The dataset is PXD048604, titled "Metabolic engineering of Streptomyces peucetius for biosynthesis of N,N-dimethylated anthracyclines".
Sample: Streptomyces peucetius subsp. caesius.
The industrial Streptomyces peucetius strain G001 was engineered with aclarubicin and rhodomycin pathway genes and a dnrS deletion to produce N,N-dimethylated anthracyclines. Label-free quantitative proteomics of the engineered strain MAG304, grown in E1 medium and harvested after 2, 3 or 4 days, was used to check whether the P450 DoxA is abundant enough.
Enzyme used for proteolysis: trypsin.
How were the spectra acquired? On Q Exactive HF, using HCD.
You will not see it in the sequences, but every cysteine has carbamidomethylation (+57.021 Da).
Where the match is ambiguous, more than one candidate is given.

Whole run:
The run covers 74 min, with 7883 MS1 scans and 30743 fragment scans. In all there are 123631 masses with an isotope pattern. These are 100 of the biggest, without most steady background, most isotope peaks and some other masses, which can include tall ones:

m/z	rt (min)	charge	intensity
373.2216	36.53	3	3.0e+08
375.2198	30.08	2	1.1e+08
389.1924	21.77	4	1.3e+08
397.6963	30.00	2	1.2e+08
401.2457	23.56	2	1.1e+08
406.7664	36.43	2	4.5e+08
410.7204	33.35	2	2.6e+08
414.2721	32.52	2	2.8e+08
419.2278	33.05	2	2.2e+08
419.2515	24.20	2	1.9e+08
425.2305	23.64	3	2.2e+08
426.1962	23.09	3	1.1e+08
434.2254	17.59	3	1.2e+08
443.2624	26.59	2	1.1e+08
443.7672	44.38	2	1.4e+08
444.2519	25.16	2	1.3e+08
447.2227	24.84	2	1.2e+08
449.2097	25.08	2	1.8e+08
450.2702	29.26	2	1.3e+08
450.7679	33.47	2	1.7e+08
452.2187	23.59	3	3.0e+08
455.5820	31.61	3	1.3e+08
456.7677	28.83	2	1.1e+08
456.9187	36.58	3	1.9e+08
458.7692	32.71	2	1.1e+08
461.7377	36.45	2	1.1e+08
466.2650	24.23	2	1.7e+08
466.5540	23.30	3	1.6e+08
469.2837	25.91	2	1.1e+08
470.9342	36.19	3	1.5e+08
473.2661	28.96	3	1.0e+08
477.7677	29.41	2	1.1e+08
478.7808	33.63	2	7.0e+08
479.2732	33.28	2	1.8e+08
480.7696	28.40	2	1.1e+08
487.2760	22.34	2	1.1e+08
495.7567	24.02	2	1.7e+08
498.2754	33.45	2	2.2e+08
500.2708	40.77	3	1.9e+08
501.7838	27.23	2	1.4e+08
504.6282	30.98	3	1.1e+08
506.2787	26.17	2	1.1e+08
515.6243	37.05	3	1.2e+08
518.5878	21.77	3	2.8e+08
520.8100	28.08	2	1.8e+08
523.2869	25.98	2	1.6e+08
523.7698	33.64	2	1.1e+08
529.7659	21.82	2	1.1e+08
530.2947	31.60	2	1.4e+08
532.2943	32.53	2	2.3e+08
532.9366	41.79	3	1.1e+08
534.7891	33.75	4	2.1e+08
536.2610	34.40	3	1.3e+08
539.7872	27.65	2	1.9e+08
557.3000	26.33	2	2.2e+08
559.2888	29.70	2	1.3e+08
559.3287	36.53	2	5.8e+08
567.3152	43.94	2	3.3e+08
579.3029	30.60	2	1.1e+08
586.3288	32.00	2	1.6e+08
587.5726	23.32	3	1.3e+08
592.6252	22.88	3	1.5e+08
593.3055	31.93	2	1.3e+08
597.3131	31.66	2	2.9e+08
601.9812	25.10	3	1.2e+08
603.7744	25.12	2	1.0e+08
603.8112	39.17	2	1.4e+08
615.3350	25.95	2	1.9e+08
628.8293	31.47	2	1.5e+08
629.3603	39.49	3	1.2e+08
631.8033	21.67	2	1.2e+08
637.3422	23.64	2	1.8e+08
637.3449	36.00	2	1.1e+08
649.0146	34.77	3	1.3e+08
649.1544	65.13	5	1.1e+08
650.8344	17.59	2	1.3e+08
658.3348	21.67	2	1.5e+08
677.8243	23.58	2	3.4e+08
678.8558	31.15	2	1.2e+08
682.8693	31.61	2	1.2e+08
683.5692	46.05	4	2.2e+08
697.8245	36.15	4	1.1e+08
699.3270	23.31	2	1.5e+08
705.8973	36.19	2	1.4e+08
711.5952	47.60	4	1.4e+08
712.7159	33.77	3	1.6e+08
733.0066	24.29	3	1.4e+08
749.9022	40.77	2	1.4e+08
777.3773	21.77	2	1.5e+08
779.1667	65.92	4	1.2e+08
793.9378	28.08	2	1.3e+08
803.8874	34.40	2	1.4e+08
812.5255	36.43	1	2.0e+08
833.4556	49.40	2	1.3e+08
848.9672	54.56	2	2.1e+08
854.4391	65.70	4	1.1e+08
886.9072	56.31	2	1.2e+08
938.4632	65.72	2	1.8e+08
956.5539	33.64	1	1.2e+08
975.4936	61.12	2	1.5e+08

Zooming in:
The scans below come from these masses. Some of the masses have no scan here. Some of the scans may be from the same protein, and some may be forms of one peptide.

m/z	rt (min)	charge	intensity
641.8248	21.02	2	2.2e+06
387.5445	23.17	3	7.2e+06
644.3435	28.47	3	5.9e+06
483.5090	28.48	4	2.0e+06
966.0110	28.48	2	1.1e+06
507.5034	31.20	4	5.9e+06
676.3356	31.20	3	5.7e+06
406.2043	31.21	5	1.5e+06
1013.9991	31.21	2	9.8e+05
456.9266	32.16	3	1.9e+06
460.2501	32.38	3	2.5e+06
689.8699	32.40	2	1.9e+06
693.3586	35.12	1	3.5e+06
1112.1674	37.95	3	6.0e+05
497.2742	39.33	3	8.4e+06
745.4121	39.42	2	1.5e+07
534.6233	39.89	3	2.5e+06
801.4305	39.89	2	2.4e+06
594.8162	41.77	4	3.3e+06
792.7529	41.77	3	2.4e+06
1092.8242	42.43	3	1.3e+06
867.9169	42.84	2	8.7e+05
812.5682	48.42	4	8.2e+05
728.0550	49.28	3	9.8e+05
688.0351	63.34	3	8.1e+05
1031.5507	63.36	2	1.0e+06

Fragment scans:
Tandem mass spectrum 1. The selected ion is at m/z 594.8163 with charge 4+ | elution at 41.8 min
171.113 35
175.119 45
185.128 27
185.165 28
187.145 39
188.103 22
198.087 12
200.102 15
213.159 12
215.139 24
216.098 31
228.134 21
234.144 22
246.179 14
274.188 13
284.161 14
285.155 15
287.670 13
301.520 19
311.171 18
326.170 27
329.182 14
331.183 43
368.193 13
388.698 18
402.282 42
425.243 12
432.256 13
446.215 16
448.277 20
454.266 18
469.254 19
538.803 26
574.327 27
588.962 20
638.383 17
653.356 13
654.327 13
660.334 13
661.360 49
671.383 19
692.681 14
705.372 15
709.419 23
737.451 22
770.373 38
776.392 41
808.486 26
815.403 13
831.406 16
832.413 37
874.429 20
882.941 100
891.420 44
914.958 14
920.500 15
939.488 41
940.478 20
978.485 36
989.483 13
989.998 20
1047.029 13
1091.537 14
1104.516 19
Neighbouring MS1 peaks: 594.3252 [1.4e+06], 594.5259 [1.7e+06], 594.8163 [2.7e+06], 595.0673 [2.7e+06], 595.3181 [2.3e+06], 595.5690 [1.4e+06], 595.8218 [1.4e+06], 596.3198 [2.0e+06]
First choice: LGINTLTSTRVESIDDSGDKVR
P(correct): 99%
Annotated peaks:
y1 175.119
y2 274.188
y3 402.282
y5 574.327
y5++ 287.670
y6 661.360
y6++ 331.183
y7 776.392
y7++ 388.698
y8 891.420
y8++ 446.215
y10 1091.537
y12++ 660.334
y15++ 832.413
y16++ 882.941
y16+++ 588.962
y17++ 939.488
y18++ 989.998
y19++ 1047.029
b2 171.113
y16-NH3++ 874.429
TL-CO internal 187.145
NT-CO internal 188.103
NT-H2O internal 198.087
TL internal 215.139
NT internal 216.098
IN internal 228.134
GIN internal 285.155
INT-H2O internal 311.171
INT internal 329.182

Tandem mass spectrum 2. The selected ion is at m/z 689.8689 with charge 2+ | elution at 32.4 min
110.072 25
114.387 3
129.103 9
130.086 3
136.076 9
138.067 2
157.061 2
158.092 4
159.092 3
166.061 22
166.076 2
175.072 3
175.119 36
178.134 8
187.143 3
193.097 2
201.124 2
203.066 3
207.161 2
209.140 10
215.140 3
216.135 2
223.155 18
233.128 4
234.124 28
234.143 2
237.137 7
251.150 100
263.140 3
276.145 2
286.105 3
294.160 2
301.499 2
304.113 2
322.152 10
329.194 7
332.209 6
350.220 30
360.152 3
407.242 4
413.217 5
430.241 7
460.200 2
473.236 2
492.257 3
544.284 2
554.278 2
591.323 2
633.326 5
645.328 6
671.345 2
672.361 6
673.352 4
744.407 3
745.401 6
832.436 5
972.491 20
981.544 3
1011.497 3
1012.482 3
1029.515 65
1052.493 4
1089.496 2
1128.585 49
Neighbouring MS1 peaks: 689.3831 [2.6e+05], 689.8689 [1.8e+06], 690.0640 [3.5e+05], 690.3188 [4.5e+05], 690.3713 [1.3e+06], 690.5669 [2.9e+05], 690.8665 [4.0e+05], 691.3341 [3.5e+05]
First choice: LHVGPMVTNPGTR
P(correct): 99%
Annotated peaks:
y1 175.119
y4 430.241
y5 544.284
y6 645.328
y7 744.407
y9 972.491
y10 1029.515
y11 1128.585
y12++ 633.326
b2 251.150
b3 350.220
b4 407.242
y1-NH3 158.092
y4-NH3 413.217
y10-H2O 1011.497
y10-NH3 1012.482
b3-H2O 332.209
a2 223.155
VT internal 201.124
HV-CO internal 209.140
HV internal 237.137
H immonium 110.072

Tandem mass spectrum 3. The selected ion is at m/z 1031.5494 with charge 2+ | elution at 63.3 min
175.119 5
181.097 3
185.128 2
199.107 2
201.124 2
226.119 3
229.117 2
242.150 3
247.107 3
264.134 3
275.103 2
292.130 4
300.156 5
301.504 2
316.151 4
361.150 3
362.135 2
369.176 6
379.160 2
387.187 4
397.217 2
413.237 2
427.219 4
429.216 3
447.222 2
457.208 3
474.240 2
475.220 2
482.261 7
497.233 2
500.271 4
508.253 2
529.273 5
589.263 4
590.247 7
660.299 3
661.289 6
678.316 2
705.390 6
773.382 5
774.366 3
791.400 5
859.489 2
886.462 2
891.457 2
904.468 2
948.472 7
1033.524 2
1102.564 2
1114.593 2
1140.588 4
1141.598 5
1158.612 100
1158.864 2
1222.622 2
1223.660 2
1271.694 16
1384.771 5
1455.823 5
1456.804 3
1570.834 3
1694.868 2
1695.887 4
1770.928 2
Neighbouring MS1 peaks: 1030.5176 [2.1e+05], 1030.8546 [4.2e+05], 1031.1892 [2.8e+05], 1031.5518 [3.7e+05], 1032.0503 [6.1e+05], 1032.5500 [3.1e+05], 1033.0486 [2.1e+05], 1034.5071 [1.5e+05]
First choice: QYSLDALIPIGGEGTLTASR
P(correct): 99%
Annotated peaks:
y1 175.119
y7 705.390
y9 891.457
y10 948.472
y12 1158.612
y13 1271.694
y14 1384.771
y15 1455.823
y16 1570.834
y18 1770.928
b2 292.130
b3 379.160
b6 678.316
b7 791.400
b8 904.468
b10 1114.593
y12-H2O 1140.588
y12-NH3 1141.598
b2-NH3 275.103
b3-H2O 361.150
b3-NH3 362.135
b4-H2O 474.240
b4-NH3 475.220
b5-H2O 589.263
b5-NH3 590.247
b6-H2O 660.299
b6-NH3 661.289
b7-H2O 773.382
b7-NH3 774.366
b8-H2O 886.462
a2 264.134
AL internal 185.128
SL internal 201.124
LD internal 229.117
LDA internal 300.156
SLD internal 316.151
SLDA internal 387.187
LDAL internal 413.237

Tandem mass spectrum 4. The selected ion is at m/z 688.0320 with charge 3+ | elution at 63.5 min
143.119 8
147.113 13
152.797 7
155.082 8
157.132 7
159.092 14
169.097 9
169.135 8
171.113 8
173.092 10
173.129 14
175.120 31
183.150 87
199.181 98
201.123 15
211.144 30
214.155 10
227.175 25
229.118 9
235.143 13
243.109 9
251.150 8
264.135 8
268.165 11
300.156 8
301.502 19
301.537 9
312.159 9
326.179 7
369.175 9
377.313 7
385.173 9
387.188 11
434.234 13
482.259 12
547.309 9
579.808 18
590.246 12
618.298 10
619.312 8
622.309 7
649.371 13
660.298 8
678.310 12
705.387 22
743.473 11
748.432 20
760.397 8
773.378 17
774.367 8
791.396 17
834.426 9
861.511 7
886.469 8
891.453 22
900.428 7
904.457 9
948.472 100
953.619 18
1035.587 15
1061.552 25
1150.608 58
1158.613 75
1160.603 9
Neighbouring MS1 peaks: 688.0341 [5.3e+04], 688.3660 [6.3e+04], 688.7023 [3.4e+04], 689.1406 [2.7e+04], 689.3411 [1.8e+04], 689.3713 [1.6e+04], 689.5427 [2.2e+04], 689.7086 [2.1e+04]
Same neutral mass as scan 3, in a different charge state and at about the same time. Recurring here: that scan's b6, b7, y1, y7, y9, y10 and y12.
First choice: QYSLDALIPIGGEGTLTASR
P(correct): 99%
Annotated peaks:
y1 175.120
y4 434.234
y5 547.309
y7 705.387
y8 834.426
y9 891.453
y10 948.472
y11 1061.552
y12 1158.613
y12++ 579.808
b6 678.310
b7 791.396
b5-NH3 590.246
b6-H2O 660.298
b7-H2O 773.378
b7-NH3 774.367
b8-H2O 886.469
a2 264.135
PIG internal 268.165
LDA internal 300.156
SLDA internal 387.188

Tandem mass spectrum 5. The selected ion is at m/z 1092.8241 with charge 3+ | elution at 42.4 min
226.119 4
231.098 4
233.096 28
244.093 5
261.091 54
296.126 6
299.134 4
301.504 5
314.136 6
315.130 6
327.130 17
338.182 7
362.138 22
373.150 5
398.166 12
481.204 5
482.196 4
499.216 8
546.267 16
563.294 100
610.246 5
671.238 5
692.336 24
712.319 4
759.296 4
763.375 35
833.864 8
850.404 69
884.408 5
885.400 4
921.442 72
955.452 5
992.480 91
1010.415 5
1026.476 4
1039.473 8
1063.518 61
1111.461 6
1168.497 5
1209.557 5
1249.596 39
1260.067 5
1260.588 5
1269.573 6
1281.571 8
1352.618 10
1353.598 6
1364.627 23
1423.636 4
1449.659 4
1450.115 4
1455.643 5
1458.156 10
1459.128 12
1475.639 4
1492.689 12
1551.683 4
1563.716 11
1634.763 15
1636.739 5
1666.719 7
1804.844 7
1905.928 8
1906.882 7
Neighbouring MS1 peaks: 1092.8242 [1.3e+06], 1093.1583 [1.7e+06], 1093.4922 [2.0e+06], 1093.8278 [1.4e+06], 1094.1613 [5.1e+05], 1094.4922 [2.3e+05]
First choice: METPDNATESTGHTGIAAQDWAAASAEPQYR
P(correct): 99%
Annotated peaks:
y2 338.182
y4 563.294
y5 692.336
y6 763.375
y7 850.404
y8 921.442
y9 992.480
y10 1063.518
y11 1249.596
y12 1364.627
y13 1492.689
y14 1563.716
y15 1634.763
y17 1804.844
y28++ 1458.156
b2 261.091
b3 362.138
b7 759.296
b30++ 1551.683
y4-NH3 546.267
y28-NH3++ 1449.659
b6-NH3 671.238
a2 233.096
PQ internal 226.119
ET internal 231.098
QD internal 244.093
TPD-H2O internal 296.126
TPD internal 314.136
AQD internal 315.130
PDN internal 327.130
DWA internal 373.150
PDNA internal 398.166
PDNAT internal 499.216

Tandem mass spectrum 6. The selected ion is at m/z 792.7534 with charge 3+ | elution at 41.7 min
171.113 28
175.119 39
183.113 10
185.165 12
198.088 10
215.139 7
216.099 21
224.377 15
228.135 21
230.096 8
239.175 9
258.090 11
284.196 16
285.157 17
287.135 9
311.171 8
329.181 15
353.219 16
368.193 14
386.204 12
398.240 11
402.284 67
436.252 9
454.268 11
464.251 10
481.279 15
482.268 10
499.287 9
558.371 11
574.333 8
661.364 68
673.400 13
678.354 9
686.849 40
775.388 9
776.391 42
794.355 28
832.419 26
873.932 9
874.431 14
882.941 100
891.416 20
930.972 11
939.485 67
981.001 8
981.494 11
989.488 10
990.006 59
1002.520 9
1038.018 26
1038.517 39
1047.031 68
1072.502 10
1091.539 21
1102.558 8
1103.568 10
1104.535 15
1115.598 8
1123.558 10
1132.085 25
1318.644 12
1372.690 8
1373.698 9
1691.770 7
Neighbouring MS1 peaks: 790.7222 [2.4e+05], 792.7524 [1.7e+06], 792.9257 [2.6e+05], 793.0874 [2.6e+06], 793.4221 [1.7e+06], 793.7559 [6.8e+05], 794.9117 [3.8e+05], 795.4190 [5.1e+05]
The same neutral mass as scan 1, in a different charge state and at about the same time. Shared peaks include scan 1's y7, y8, y10, y15++, y16++, y17++, y18++ and y19++.
First choice: LGINTLTSTRVESIDDSGDKVR
P(correct): 99%
Annotated peaks:
y1 175.119
y3 402.284
y5 574.333
y6 661.364
y7 776.391
y8 891.416
y10 1091.539
y15++ 832.419
y16++ 882.941
y17++ 939.485
y18++ 990.006
y19++ 1047.031
y20++ 1103.568
y21++ 1132.085
b2 171.113
b3 284.196
b4 398.240
b5 499.287
y16-H2O++ 873.932
y16-NH3++ 874.431
y17-NH3++ 930.972
y18-H2O++ 981.001
y18-NH3++ 981.494
y19-H2O++ 1038.018
y19-NH3++ 1038.517
y21-NH3++ 1123.558
b5-H2O 481.279
b5-NH3 482.268
b13-NH3++ 678.354
NT-H2O internal 198.088
TL internal 215.139
NT internal 216.099
IN internal 228.135
GIN internal 285.157
INT-H2O internal 311.171
INT internal 329.181
GINT internal 386.204

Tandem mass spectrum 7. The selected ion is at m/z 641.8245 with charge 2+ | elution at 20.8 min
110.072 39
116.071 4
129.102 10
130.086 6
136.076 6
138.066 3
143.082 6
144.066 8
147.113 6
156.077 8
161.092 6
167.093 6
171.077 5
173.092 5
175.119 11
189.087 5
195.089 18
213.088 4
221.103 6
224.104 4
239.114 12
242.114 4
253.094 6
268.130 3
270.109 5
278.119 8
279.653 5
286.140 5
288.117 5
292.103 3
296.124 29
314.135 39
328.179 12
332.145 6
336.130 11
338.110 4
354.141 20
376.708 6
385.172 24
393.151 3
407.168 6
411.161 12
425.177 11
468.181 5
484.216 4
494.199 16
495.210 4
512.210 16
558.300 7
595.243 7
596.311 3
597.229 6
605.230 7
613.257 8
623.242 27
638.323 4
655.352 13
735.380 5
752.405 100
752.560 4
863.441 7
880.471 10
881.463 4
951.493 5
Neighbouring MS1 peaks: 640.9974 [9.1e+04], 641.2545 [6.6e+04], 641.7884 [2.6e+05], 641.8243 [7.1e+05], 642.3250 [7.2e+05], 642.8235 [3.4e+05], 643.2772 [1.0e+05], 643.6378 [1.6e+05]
First choice: [+42.0106]-TSTAQPPPASGAR
P(correct): 99%
Annotated peaks:
y1 175.119
y6 558.300
y6++ 279.653
y7 655.352
y7++ 328.179
y8 752.405
y8++ 376.708
y9 880.471
y10 951.493
b1 144.066
b3 332.145
y7-NH3 638.323
y8-NH3 735.380
y9-NH3 863.441
b2-H2O 213.088
b3-H2O 314.135
b4-H2O 385.172
a1 116.071
ST-CO internal 161.092
ST-H2O internal 171.077
TA internal 173.092
ST internal 189.087

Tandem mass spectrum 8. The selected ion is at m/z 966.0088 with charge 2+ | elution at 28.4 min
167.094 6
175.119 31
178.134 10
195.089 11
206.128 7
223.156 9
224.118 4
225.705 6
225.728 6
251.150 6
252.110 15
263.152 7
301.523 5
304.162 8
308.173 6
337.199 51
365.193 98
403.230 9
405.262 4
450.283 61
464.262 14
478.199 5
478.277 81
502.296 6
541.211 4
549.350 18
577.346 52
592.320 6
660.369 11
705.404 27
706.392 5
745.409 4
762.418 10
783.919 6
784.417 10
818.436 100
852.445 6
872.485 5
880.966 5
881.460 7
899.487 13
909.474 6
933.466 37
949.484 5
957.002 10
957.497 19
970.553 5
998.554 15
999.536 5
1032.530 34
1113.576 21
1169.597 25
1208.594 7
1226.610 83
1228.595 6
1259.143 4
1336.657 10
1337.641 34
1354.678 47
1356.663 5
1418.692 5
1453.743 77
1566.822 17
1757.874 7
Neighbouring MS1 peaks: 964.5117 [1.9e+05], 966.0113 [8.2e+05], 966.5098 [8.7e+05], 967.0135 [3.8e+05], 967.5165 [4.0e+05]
First choice: LGGHIVQGHVDGTGTVVER
P(correct): 99%
Annotated peaks:
y1 175.119
y2 304.162
y3 403.230
y4 502.296
y6 660.369
y8 818.436
y9 933.466
y10 1032.530
y11 1169.597
y12 1226.610
y13 1354.678
y14 1453.743
y15 1566.822
y15++ 783.919
y16++ 852.445
y17++ 880.966
y18++ 909.474
b4 365.193
b5 478.277
b6 577.346
b7 705.404
b8 762.418
b9 899.487
b10 998.554
b11 1113.576
y12-H2O 1208.594
y13-H2O 1336.657
y13-NH3 1337.641
b8-NH3 745.409
a4 337.199
a5 450.283
a6 549.350
a10 970.553
precursor-H2O++ 957.002
precursor-NH3++ 957.497
GH-CO internal 167.094
GH internal 195.089
HI-CO internal 223.156
HI internal 251.150
GGH internal 252.110
GHI internal 308.173
y15++ isotope 784.417
y17++ isotope 881.460

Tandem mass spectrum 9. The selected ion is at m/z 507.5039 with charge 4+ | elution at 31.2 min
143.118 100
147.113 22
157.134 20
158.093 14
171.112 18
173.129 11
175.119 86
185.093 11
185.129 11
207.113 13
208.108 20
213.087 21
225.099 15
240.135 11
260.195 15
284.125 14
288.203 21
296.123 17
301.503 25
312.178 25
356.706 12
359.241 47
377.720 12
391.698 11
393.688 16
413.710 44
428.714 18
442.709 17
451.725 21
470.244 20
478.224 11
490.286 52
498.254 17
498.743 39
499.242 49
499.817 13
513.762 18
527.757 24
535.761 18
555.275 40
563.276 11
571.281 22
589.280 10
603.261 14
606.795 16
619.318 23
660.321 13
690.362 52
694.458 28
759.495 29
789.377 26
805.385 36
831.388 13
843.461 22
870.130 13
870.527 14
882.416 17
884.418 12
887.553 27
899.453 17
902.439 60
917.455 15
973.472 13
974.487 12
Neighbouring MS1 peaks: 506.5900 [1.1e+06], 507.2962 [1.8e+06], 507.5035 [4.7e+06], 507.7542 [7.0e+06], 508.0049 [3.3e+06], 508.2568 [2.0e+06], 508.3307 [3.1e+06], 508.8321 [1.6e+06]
First choice: GLSHGHAGSLHAPDAEMALR
P(correct): 99%
Annotated peaks:
y1 175.119
y2 288.203
y3 359.241
y4 490.286
y5 619.318
y6 690.362
y7 805.385
y8 902.439
y8++ 451.725
y9 973.472
b2 171.112
b6 589.280
b7 660.321
b10 917.455
b11++ 527.757
b12++ 563.276
y1-NH3 158.093
y8-H2O 884.418
b3-H2O 240.135
b6-H2O 571.281
b9-H2O++ 393.688
b10-H2O 899.453
a2 143.118
AL-CO internal 157.134
PD-CO internal 185.093
AL internal 185.129
PD internal 213.087
SH internal 225.099
APD internal 284.125

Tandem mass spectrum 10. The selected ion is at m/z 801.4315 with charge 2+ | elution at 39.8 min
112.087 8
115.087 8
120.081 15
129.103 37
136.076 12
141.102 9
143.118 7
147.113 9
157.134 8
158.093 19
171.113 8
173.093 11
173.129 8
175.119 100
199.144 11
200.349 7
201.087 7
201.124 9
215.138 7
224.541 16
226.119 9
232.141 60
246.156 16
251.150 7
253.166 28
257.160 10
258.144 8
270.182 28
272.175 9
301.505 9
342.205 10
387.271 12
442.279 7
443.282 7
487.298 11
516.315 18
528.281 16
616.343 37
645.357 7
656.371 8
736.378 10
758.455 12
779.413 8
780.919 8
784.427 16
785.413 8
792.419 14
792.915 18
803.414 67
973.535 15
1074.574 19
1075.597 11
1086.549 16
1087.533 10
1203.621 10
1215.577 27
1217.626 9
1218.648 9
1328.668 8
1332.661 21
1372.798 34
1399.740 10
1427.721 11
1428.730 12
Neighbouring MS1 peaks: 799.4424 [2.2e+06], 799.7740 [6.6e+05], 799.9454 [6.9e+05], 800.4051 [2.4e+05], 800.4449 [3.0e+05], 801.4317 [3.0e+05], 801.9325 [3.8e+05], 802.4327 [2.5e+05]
First choice: LREETGASLEEIVR
P(correct): 99%
Annotated peaks:
y1 175.119
y3 387.271
y4 516.315
y5 645.357
y6 758.455
y9 973.535
y10 1074.574
y11 1203.621
y12 1332.661
b4 528.281
b10 1086.549
b11 1215.577
b12 1328.668
b13 1427.721
y1-NH3 158.093
y2-NH3 257.160
y13-NH3++ 736.378
b2-NH3 253.166
a13 1399.740
precursor-H2O++ 792.419
precursor-NH3++ 792.915
EIV internal 342.205
R-NH3 immonium 112.087
b13 isotope 1428.730

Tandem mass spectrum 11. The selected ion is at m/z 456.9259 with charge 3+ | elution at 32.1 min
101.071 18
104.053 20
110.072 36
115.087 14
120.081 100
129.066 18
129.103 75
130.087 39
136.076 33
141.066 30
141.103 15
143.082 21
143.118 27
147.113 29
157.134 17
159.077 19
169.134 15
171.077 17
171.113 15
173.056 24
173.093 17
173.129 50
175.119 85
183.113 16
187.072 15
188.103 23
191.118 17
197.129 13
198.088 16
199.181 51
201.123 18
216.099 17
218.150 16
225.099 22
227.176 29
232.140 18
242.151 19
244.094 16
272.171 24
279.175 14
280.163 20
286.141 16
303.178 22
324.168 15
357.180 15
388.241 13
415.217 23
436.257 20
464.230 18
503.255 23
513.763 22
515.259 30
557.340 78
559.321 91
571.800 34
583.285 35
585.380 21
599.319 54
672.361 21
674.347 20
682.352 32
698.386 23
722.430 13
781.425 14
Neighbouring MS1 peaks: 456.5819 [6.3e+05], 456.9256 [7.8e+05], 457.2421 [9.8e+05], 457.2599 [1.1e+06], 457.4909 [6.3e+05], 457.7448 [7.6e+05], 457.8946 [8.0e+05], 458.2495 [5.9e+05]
First choice: LLLAEGTAPDGRR
P(correct): 90%
Annotated peaks:
y1 175.119
y3 388.241
y8++ 415.217
y10++ 515.259
y11++ 571.800
b2 227.176
a2 199.181

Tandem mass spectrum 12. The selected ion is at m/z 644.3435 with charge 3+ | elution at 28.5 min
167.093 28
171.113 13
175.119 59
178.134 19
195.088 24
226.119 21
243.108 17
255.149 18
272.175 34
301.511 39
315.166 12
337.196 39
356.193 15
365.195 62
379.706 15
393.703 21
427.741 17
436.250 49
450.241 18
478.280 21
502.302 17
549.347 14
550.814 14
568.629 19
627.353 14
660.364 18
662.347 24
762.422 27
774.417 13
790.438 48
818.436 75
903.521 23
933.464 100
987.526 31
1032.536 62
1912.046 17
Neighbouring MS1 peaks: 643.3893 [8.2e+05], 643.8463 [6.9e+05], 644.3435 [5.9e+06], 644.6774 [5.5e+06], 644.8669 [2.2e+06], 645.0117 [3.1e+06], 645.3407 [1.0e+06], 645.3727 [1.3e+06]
Same neutral mass as scan 8, at another charge and at about the same time. The peaks in common include that scan's b5, b8, y1, y4, y6, y8, y9 and y10.
First choice: LGGHIVQGHVDGTGTVVER
P(correct): 99%
Annotated peaks:
y1 175.119
y4 502.302
y6 660.364
y8 818.436
y9 933.464
y10 1032.536
y16+++ 568.629
b2 171.113
b4 365.195
b5 478.280
b8 762.422
b9++ 450.241
a4 337.196
GH-CO internal 167.093
GH internal 195.088
Apparently also in the isolation window: ATAAAIKSDLTAR (2+), giving b4 315.166, y6 662.347, y7 790.438, y8 903.521

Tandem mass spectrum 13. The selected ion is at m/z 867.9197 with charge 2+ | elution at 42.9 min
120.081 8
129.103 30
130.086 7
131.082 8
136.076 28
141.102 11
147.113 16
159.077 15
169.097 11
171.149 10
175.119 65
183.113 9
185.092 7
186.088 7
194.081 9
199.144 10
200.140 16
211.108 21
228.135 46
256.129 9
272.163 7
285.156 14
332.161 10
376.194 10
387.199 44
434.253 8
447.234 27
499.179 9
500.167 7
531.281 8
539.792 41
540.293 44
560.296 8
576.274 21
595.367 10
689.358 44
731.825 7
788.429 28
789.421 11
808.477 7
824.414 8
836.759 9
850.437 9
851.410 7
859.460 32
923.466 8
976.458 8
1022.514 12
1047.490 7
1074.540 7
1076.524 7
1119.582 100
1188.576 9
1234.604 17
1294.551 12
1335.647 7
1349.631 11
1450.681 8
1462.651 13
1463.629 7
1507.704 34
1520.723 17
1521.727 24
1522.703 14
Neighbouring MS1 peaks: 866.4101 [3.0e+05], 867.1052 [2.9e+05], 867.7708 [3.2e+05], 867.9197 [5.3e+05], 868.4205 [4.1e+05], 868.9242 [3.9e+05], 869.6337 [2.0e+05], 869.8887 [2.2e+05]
First choice: VQGTDDPYAVLEASNR
P(correct): 99%
Annotated peaks:
y1 175.119
y3 376.194
y4 447.234
y5 576.274
y6 689.358
y7 788.429
y8 859.460
y10 1119.582
y10++ 560.296
y11 1234.604
y12 1349.631
y13 1450.681
y14 1507.704
b2 228.135
b3 285.156
b2-NH3 211.108
a2 200.140
GT-CO internal 131.082
GT internal 159.077
QG internal 186.088
PYA internal 332.161
Y immonium 136.076

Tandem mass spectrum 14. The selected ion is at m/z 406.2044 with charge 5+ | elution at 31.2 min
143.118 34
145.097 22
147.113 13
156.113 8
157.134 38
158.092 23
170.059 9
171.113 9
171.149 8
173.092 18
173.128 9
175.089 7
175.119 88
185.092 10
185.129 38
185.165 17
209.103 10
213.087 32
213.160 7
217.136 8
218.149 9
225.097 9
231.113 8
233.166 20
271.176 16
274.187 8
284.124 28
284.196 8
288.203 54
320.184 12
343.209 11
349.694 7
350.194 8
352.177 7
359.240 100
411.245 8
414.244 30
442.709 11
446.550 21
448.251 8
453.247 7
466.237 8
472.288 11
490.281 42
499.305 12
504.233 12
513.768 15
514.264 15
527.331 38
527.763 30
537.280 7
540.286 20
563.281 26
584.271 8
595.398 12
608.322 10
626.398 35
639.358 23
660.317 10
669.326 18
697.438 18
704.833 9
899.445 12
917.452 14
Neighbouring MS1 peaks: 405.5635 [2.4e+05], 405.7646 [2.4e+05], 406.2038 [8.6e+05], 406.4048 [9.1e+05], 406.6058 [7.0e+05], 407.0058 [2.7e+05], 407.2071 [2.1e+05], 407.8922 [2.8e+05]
Same neutral mass as scan 9, in a different charge state and at about the same time. Shared peaks include scan 9's b7, b10, b11++, b12++, y1, y2, y3 and y4.
First choice: GLSHGHAGSLHAPDAEMALR
P(correct): 99%
Annotated peaks:
y1 175.119
y2 288.203
y3 359.240
y4 490.281
b2 171.113
b7 660.317
b10 917.452
b11++ 527.763
b11+++ 352.177
b12++ 563.281
b14++ 669.326
b14+++ 446.550
b15++ 704.833
y1-NH3 158.092
y2-NH3 271.176
b10-H2O 899.445
a2 143.118
AL-CO internal 157.134
PD-CO internal 185.092
AL internal 185.129
HA internal 209.103
PD internal 213.087
SH internal 225.097
APD internal 284.124

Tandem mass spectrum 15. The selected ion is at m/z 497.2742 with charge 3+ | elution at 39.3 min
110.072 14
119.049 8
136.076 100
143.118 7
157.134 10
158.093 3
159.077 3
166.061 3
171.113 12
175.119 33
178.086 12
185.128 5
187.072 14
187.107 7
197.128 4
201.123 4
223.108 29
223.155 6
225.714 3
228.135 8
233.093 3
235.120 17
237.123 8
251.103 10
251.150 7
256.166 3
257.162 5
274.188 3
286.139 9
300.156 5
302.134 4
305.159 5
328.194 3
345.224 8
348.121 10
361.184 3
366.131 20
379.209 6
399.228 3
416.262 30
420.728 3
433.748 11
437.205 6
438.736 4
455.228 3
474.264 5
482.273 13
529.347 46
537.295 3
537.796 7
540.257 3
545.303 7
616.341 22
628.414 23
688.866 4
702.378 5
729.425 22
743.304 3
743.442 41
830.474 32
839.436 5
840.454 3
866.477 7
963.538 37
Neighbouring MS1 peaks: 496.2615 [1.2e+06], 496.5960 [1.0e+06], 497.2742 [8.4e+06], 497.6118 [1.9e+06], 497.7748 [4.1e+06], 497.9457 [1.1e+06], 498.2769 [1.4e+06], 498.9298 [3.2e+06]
First choice: LGEVQPHLAALADR
P(correct): 90%
Annotated peaks:
y1 175.119
y3 361.184
y4 474.264
y5 545.303
y6 616.341
y7 729.425
y8 866.477
y8++ 433.748
y9 963.538
y9++ 482.273
y13++ 688.866
b2 171.113
b3 300.156
b4 399.228
y1-NH3 158.093
y10-H2O++ 537.295
y10-NH3++ 537.796
a2 143.118
LAA internal 256.166
GEV internal 286.139
H immonium 110.072

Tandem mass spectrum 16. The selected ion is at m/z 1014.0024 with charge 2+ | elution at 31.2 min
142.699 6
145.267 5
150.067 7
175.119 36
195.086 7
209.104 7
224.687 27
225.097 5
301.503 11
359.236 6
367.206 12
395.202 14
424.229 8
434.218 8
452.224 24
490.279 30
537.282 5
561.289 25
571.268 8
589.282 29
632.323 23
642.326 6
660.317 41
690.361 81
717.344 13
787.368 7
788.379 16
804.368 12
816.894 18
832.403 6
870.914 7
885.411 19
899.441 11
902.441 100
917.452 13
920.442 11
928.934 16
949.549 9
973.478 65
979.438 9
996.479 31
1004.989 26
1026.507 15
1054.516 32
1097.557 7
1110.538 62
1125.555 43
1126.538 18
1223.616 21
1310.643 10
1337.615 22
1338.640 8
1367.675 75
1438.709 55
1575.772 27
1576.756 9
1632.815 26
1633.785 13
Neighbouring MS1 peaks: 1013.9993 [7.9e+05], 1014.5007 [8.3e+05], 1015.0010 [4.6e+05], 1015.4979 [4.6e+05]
The same neutral mass as scan 9, at another charge and at about the same time. The peaks in common include that scan's b7, b10, y1, y3, y4, y6, y8 and y9.
First choice: GLSHGHAGSLHAPDAEMALR
P(correct): 99%
Annotated peaks:
y1 175.119
y3 359.236
y4 490.279
y6 690.361
y8 902.441
y9 973.478
y10 1110.538
y11 1223.616
y12 1310.643
y13 1367.675
y14 1438.709
y15 1575.772
y15++ 788.379
y16 1632.815
y16++ 816.894
y17++ 885.411
y18++ 928.934
b4 395.202
b5 452.224
b6 589.282
b7 660.317
b8 717.344
b9 804.368
b10 917.452
b11 1054.516
b12 1125.555
b14 1337.615
y7-H2O 787.368
y18-NH3++ 920.442
b5-H2O 434.218
b6-H2O 571.268
b10-H2O 899.441
a4 367.206
a5 424.229
a6 561.289
a7 632.323
a12 1097.557
precursor-H2O++ 1004.989
HG internal 195.086
HA internal 209.104
SH internal 225.097

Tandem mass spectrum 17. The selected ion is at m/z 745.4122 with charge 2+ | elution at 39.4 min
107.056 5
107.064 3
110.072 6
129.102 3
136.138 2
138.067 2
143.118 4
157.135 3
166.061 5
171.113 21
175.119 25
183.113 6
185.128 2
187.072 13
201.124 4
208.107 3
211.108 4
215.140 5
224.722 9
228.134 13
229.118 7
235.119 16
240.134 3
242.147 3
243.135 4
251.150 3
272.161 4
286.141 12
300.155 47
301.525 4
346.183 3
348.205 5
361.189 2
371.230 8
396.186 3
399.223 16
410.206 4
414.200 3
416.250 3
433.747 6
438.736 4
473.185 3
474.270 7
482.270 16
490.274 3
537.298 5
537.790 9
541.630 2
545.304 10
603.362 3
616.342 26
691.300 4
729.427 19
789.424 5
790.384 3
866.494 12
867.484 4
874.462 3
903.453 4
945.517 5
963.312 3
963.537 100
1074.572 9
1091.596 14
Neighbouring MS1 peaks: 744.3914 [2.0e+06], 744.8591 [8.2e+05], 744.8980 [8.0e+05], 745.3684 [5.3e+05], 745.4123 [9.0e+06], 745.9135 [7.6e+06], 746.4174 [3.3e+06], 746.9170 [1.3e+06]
The same neutral mass as scan 15, in a different charge state and at about the same time. Shared peaks include that scan's y1, y4, y5, y6, y7, y8++, y9 and y9++.
First choice: LGEVQPHLAALADR
P(correct): 99%
Annotated peaks:
y1 175.119
y4 474.270
y5 545.304
y6 616.342
y7 729.427
y8++ 433.747
y9 963.537
y9++ 482.270
y10 1091.596
b2 171.113
b3 300.155
b4 399.223
b9 945.517
y10-NH3 1074.572
y10-H2O++ 537.298
y10-NH3++ 537.790
a2 143.118
a3 272.161
a4 371.230
LA-CO internal 157.135
LA internal 185.128
GE internal 187.072
EV-CO internal 201.124
EV-H2O internal 211.108
VQ internal 228.134
EV internal 229.118
PH internal 235.119
HL internal 251.150
GEV internal 286.141
PHL internal 348.205
GEVQ internal 414.200
PHLAA internal 490.274
PHLAAL internal 603.362
H immonium 110.072
Apparently also in the isolation window: IEDDILVTEDGNR (2+), giving b2 243.135, y3 346.183, b4 473.185, y6 691.300, y8 903.453

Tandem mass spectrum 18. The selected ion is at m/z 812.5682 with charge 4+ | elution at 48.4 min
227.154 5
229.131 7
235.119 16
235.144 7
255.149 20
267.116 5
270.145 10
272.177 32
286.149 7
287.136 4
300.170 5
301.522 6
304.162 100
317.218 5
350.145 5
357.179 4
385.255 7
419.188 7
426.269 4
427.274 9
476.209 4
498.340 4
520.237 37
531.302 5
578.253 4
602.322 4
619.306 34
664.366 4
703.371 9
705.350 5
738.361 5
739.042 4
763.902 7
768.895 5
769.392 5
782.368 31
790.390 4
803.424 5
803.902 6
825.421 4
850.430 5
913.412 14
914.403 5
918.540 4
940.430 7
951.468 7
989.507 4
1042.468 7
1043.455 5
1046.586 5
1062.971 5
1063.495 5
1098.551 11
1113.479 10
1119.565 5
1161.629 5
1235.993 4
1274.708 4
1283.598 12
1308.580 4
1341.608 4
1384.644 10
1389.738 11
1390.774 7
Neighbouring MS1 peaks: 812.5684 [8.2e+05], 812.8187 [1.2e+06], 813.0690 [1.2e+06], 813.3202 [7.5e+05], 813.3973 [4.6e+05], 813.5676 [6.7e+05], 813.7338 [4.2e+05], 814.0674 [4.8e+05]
First choice: unidentified

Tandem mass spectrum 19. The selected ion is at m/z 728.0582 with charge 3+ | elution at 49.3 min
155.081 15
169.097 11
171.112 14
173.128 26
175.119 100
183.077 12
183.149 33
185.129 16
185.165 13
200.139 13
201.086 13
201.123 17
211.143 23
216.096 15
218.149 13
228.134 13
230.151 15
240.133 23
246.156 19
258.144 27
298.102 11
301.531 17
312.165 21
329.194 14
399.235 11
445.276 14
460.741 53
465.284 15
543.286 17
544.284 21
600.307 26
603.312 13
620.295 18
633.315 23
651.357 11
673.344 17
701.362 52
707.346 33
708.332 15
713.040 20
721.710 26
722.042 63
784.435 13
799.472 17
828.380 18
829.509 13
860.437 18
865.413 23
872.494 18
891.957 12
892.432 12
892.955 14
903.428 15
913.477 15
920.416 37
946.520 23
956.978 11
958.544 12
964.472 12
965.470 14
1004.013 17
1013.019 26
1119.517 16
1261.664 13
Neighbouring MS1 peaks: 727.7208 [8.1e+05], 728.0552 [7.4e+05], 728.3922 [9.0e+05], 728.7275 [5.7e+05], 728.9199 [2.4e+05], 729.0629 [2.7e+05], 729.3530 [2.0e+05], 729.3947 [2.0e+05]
First choice: RLEILSSFVSEGRYGGTPGR at M+1
P(correct): 90%
Annotated peaks:
y1 175.119
y3 329.194
y6 544.284
y7 707.346
y9++ 460.741
y17++ 891.957
y19++ 1013.019
b3 399.235
b7 799.472
b8 946.520
b11 1261.664
b19++ 1004.013
y3-NH3 312.165
y9-NH3 903.428
y11-NH3 1119.517
precursor-H2O+++ 721.710
precursor-NH3+++ 722.042
GGT internal 216.096

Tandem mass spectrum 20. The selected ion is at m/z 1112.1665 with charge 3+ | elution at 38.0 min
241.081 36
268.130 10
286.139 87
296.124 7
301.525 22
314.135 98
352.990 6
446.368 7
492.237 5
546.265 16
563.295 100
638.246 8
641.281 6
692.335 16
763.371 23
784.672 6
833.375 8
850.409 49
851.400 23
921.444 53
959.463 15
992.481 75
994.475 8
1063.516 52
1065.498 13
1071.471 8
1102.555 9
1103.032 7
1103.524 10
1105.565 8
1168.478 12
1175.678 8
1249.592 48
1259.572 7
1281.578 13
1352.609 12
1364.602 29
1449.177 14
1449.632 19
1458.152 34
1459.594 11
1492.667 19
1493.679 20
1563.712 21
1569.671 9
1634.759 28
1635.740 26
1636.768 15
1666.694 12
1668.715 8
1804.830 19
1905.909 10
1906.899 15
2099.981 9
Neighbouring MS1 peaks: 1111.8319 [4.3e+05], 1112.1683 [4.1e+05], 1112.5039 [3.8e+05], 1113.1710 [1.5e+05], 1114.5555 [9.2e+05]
Against scan 5, the neutral mass is about 58.03 Da heavier. Shared peaks include that scan's y10, y11, y12, y13, y14, y15, y17 and y28++.
First choice: [+42.0106]-M[+15.9949]ETPDNATESTGHTGIAAQDWAAASAEPQYR
P(correct): 90%
Annotated peaks:
y4 563.295
y5 692.335
y6 763.371
y7 850.409
y8 921.444
y9 992.481
y10 1063.516
y11 1249.592
y12 1364.602
y13 1492.667
y14 1563.712
y15 1634.759
y17 1804.830
y18 1905.909
y20 2099.981
y24++ 1259.572
y28++ 1458.152
y4-NH3 546.265
y7-NH3 833.375
y28-H2O++ 1449.177
y28-NH3++ 1449.632
TPD-H2O internal 296.124
TPD internal 314.135
y13 isotope 1493.679
y18 isotope 1906.899

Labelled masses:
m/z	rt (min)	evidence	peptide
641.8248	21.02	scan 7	[+42.0106]-TSTAQPPPASGAR
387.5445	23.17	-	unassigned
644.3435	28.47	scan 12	LGGHIVQGHVDGTGTVVER
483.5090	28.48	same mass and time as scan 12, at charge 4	LGGHIVQGHVDGTGTVVER
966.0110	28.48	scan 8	LGGHIVQGHVDGTGTVVER
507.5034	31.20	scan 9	GLSHGHAGSLHAPDAEMALR
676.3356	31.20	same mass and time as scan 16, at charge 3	GLSHGHAGSLHAPDAEMALR
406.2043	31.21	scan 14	GLSHGHAGSLHAPDAEMALR
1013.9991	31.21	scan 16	GLSHGHAGSLHAPDAEMALR
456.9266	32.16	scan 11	LLLAEGTAPDGRR
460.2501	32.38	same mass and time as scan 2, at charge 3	LHVGPMVTNPGTR
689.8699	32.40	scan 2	LHVGPMVTNPGTR
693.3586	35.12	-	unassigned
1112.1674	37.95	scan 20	[+42.0106]-M[+15.9949]ETPDNATESTGHTGIAAQDWAAASAEPQYR
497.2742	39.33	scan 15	LGEVQPHLAALADR
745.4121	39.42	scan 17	LGEVQPHLAALADR
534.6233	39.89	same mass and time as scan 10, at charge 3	LREETGASLEEIVR
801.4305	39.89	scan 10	LREETGASLEEIVR
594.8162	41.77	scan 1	LGINTLTSTRVESIDDSGDKVR
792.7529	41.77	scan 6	LGINTLTSTRVESIDDSGDKVR
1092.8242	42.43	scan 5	METPDNATESTGHTGIAAQDWAAASAEPQYR
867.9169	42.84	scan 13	VQGTDDPYAVLEASNR
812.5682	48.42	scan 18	unassigned
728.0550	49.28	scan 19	RLEILSSFVSEGRYGGTPGR at M+1
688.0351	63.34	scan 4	QYSLDALIPIGGEGTLTASR
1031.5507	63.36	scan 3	QYSLDALIPIGGEGTLTASR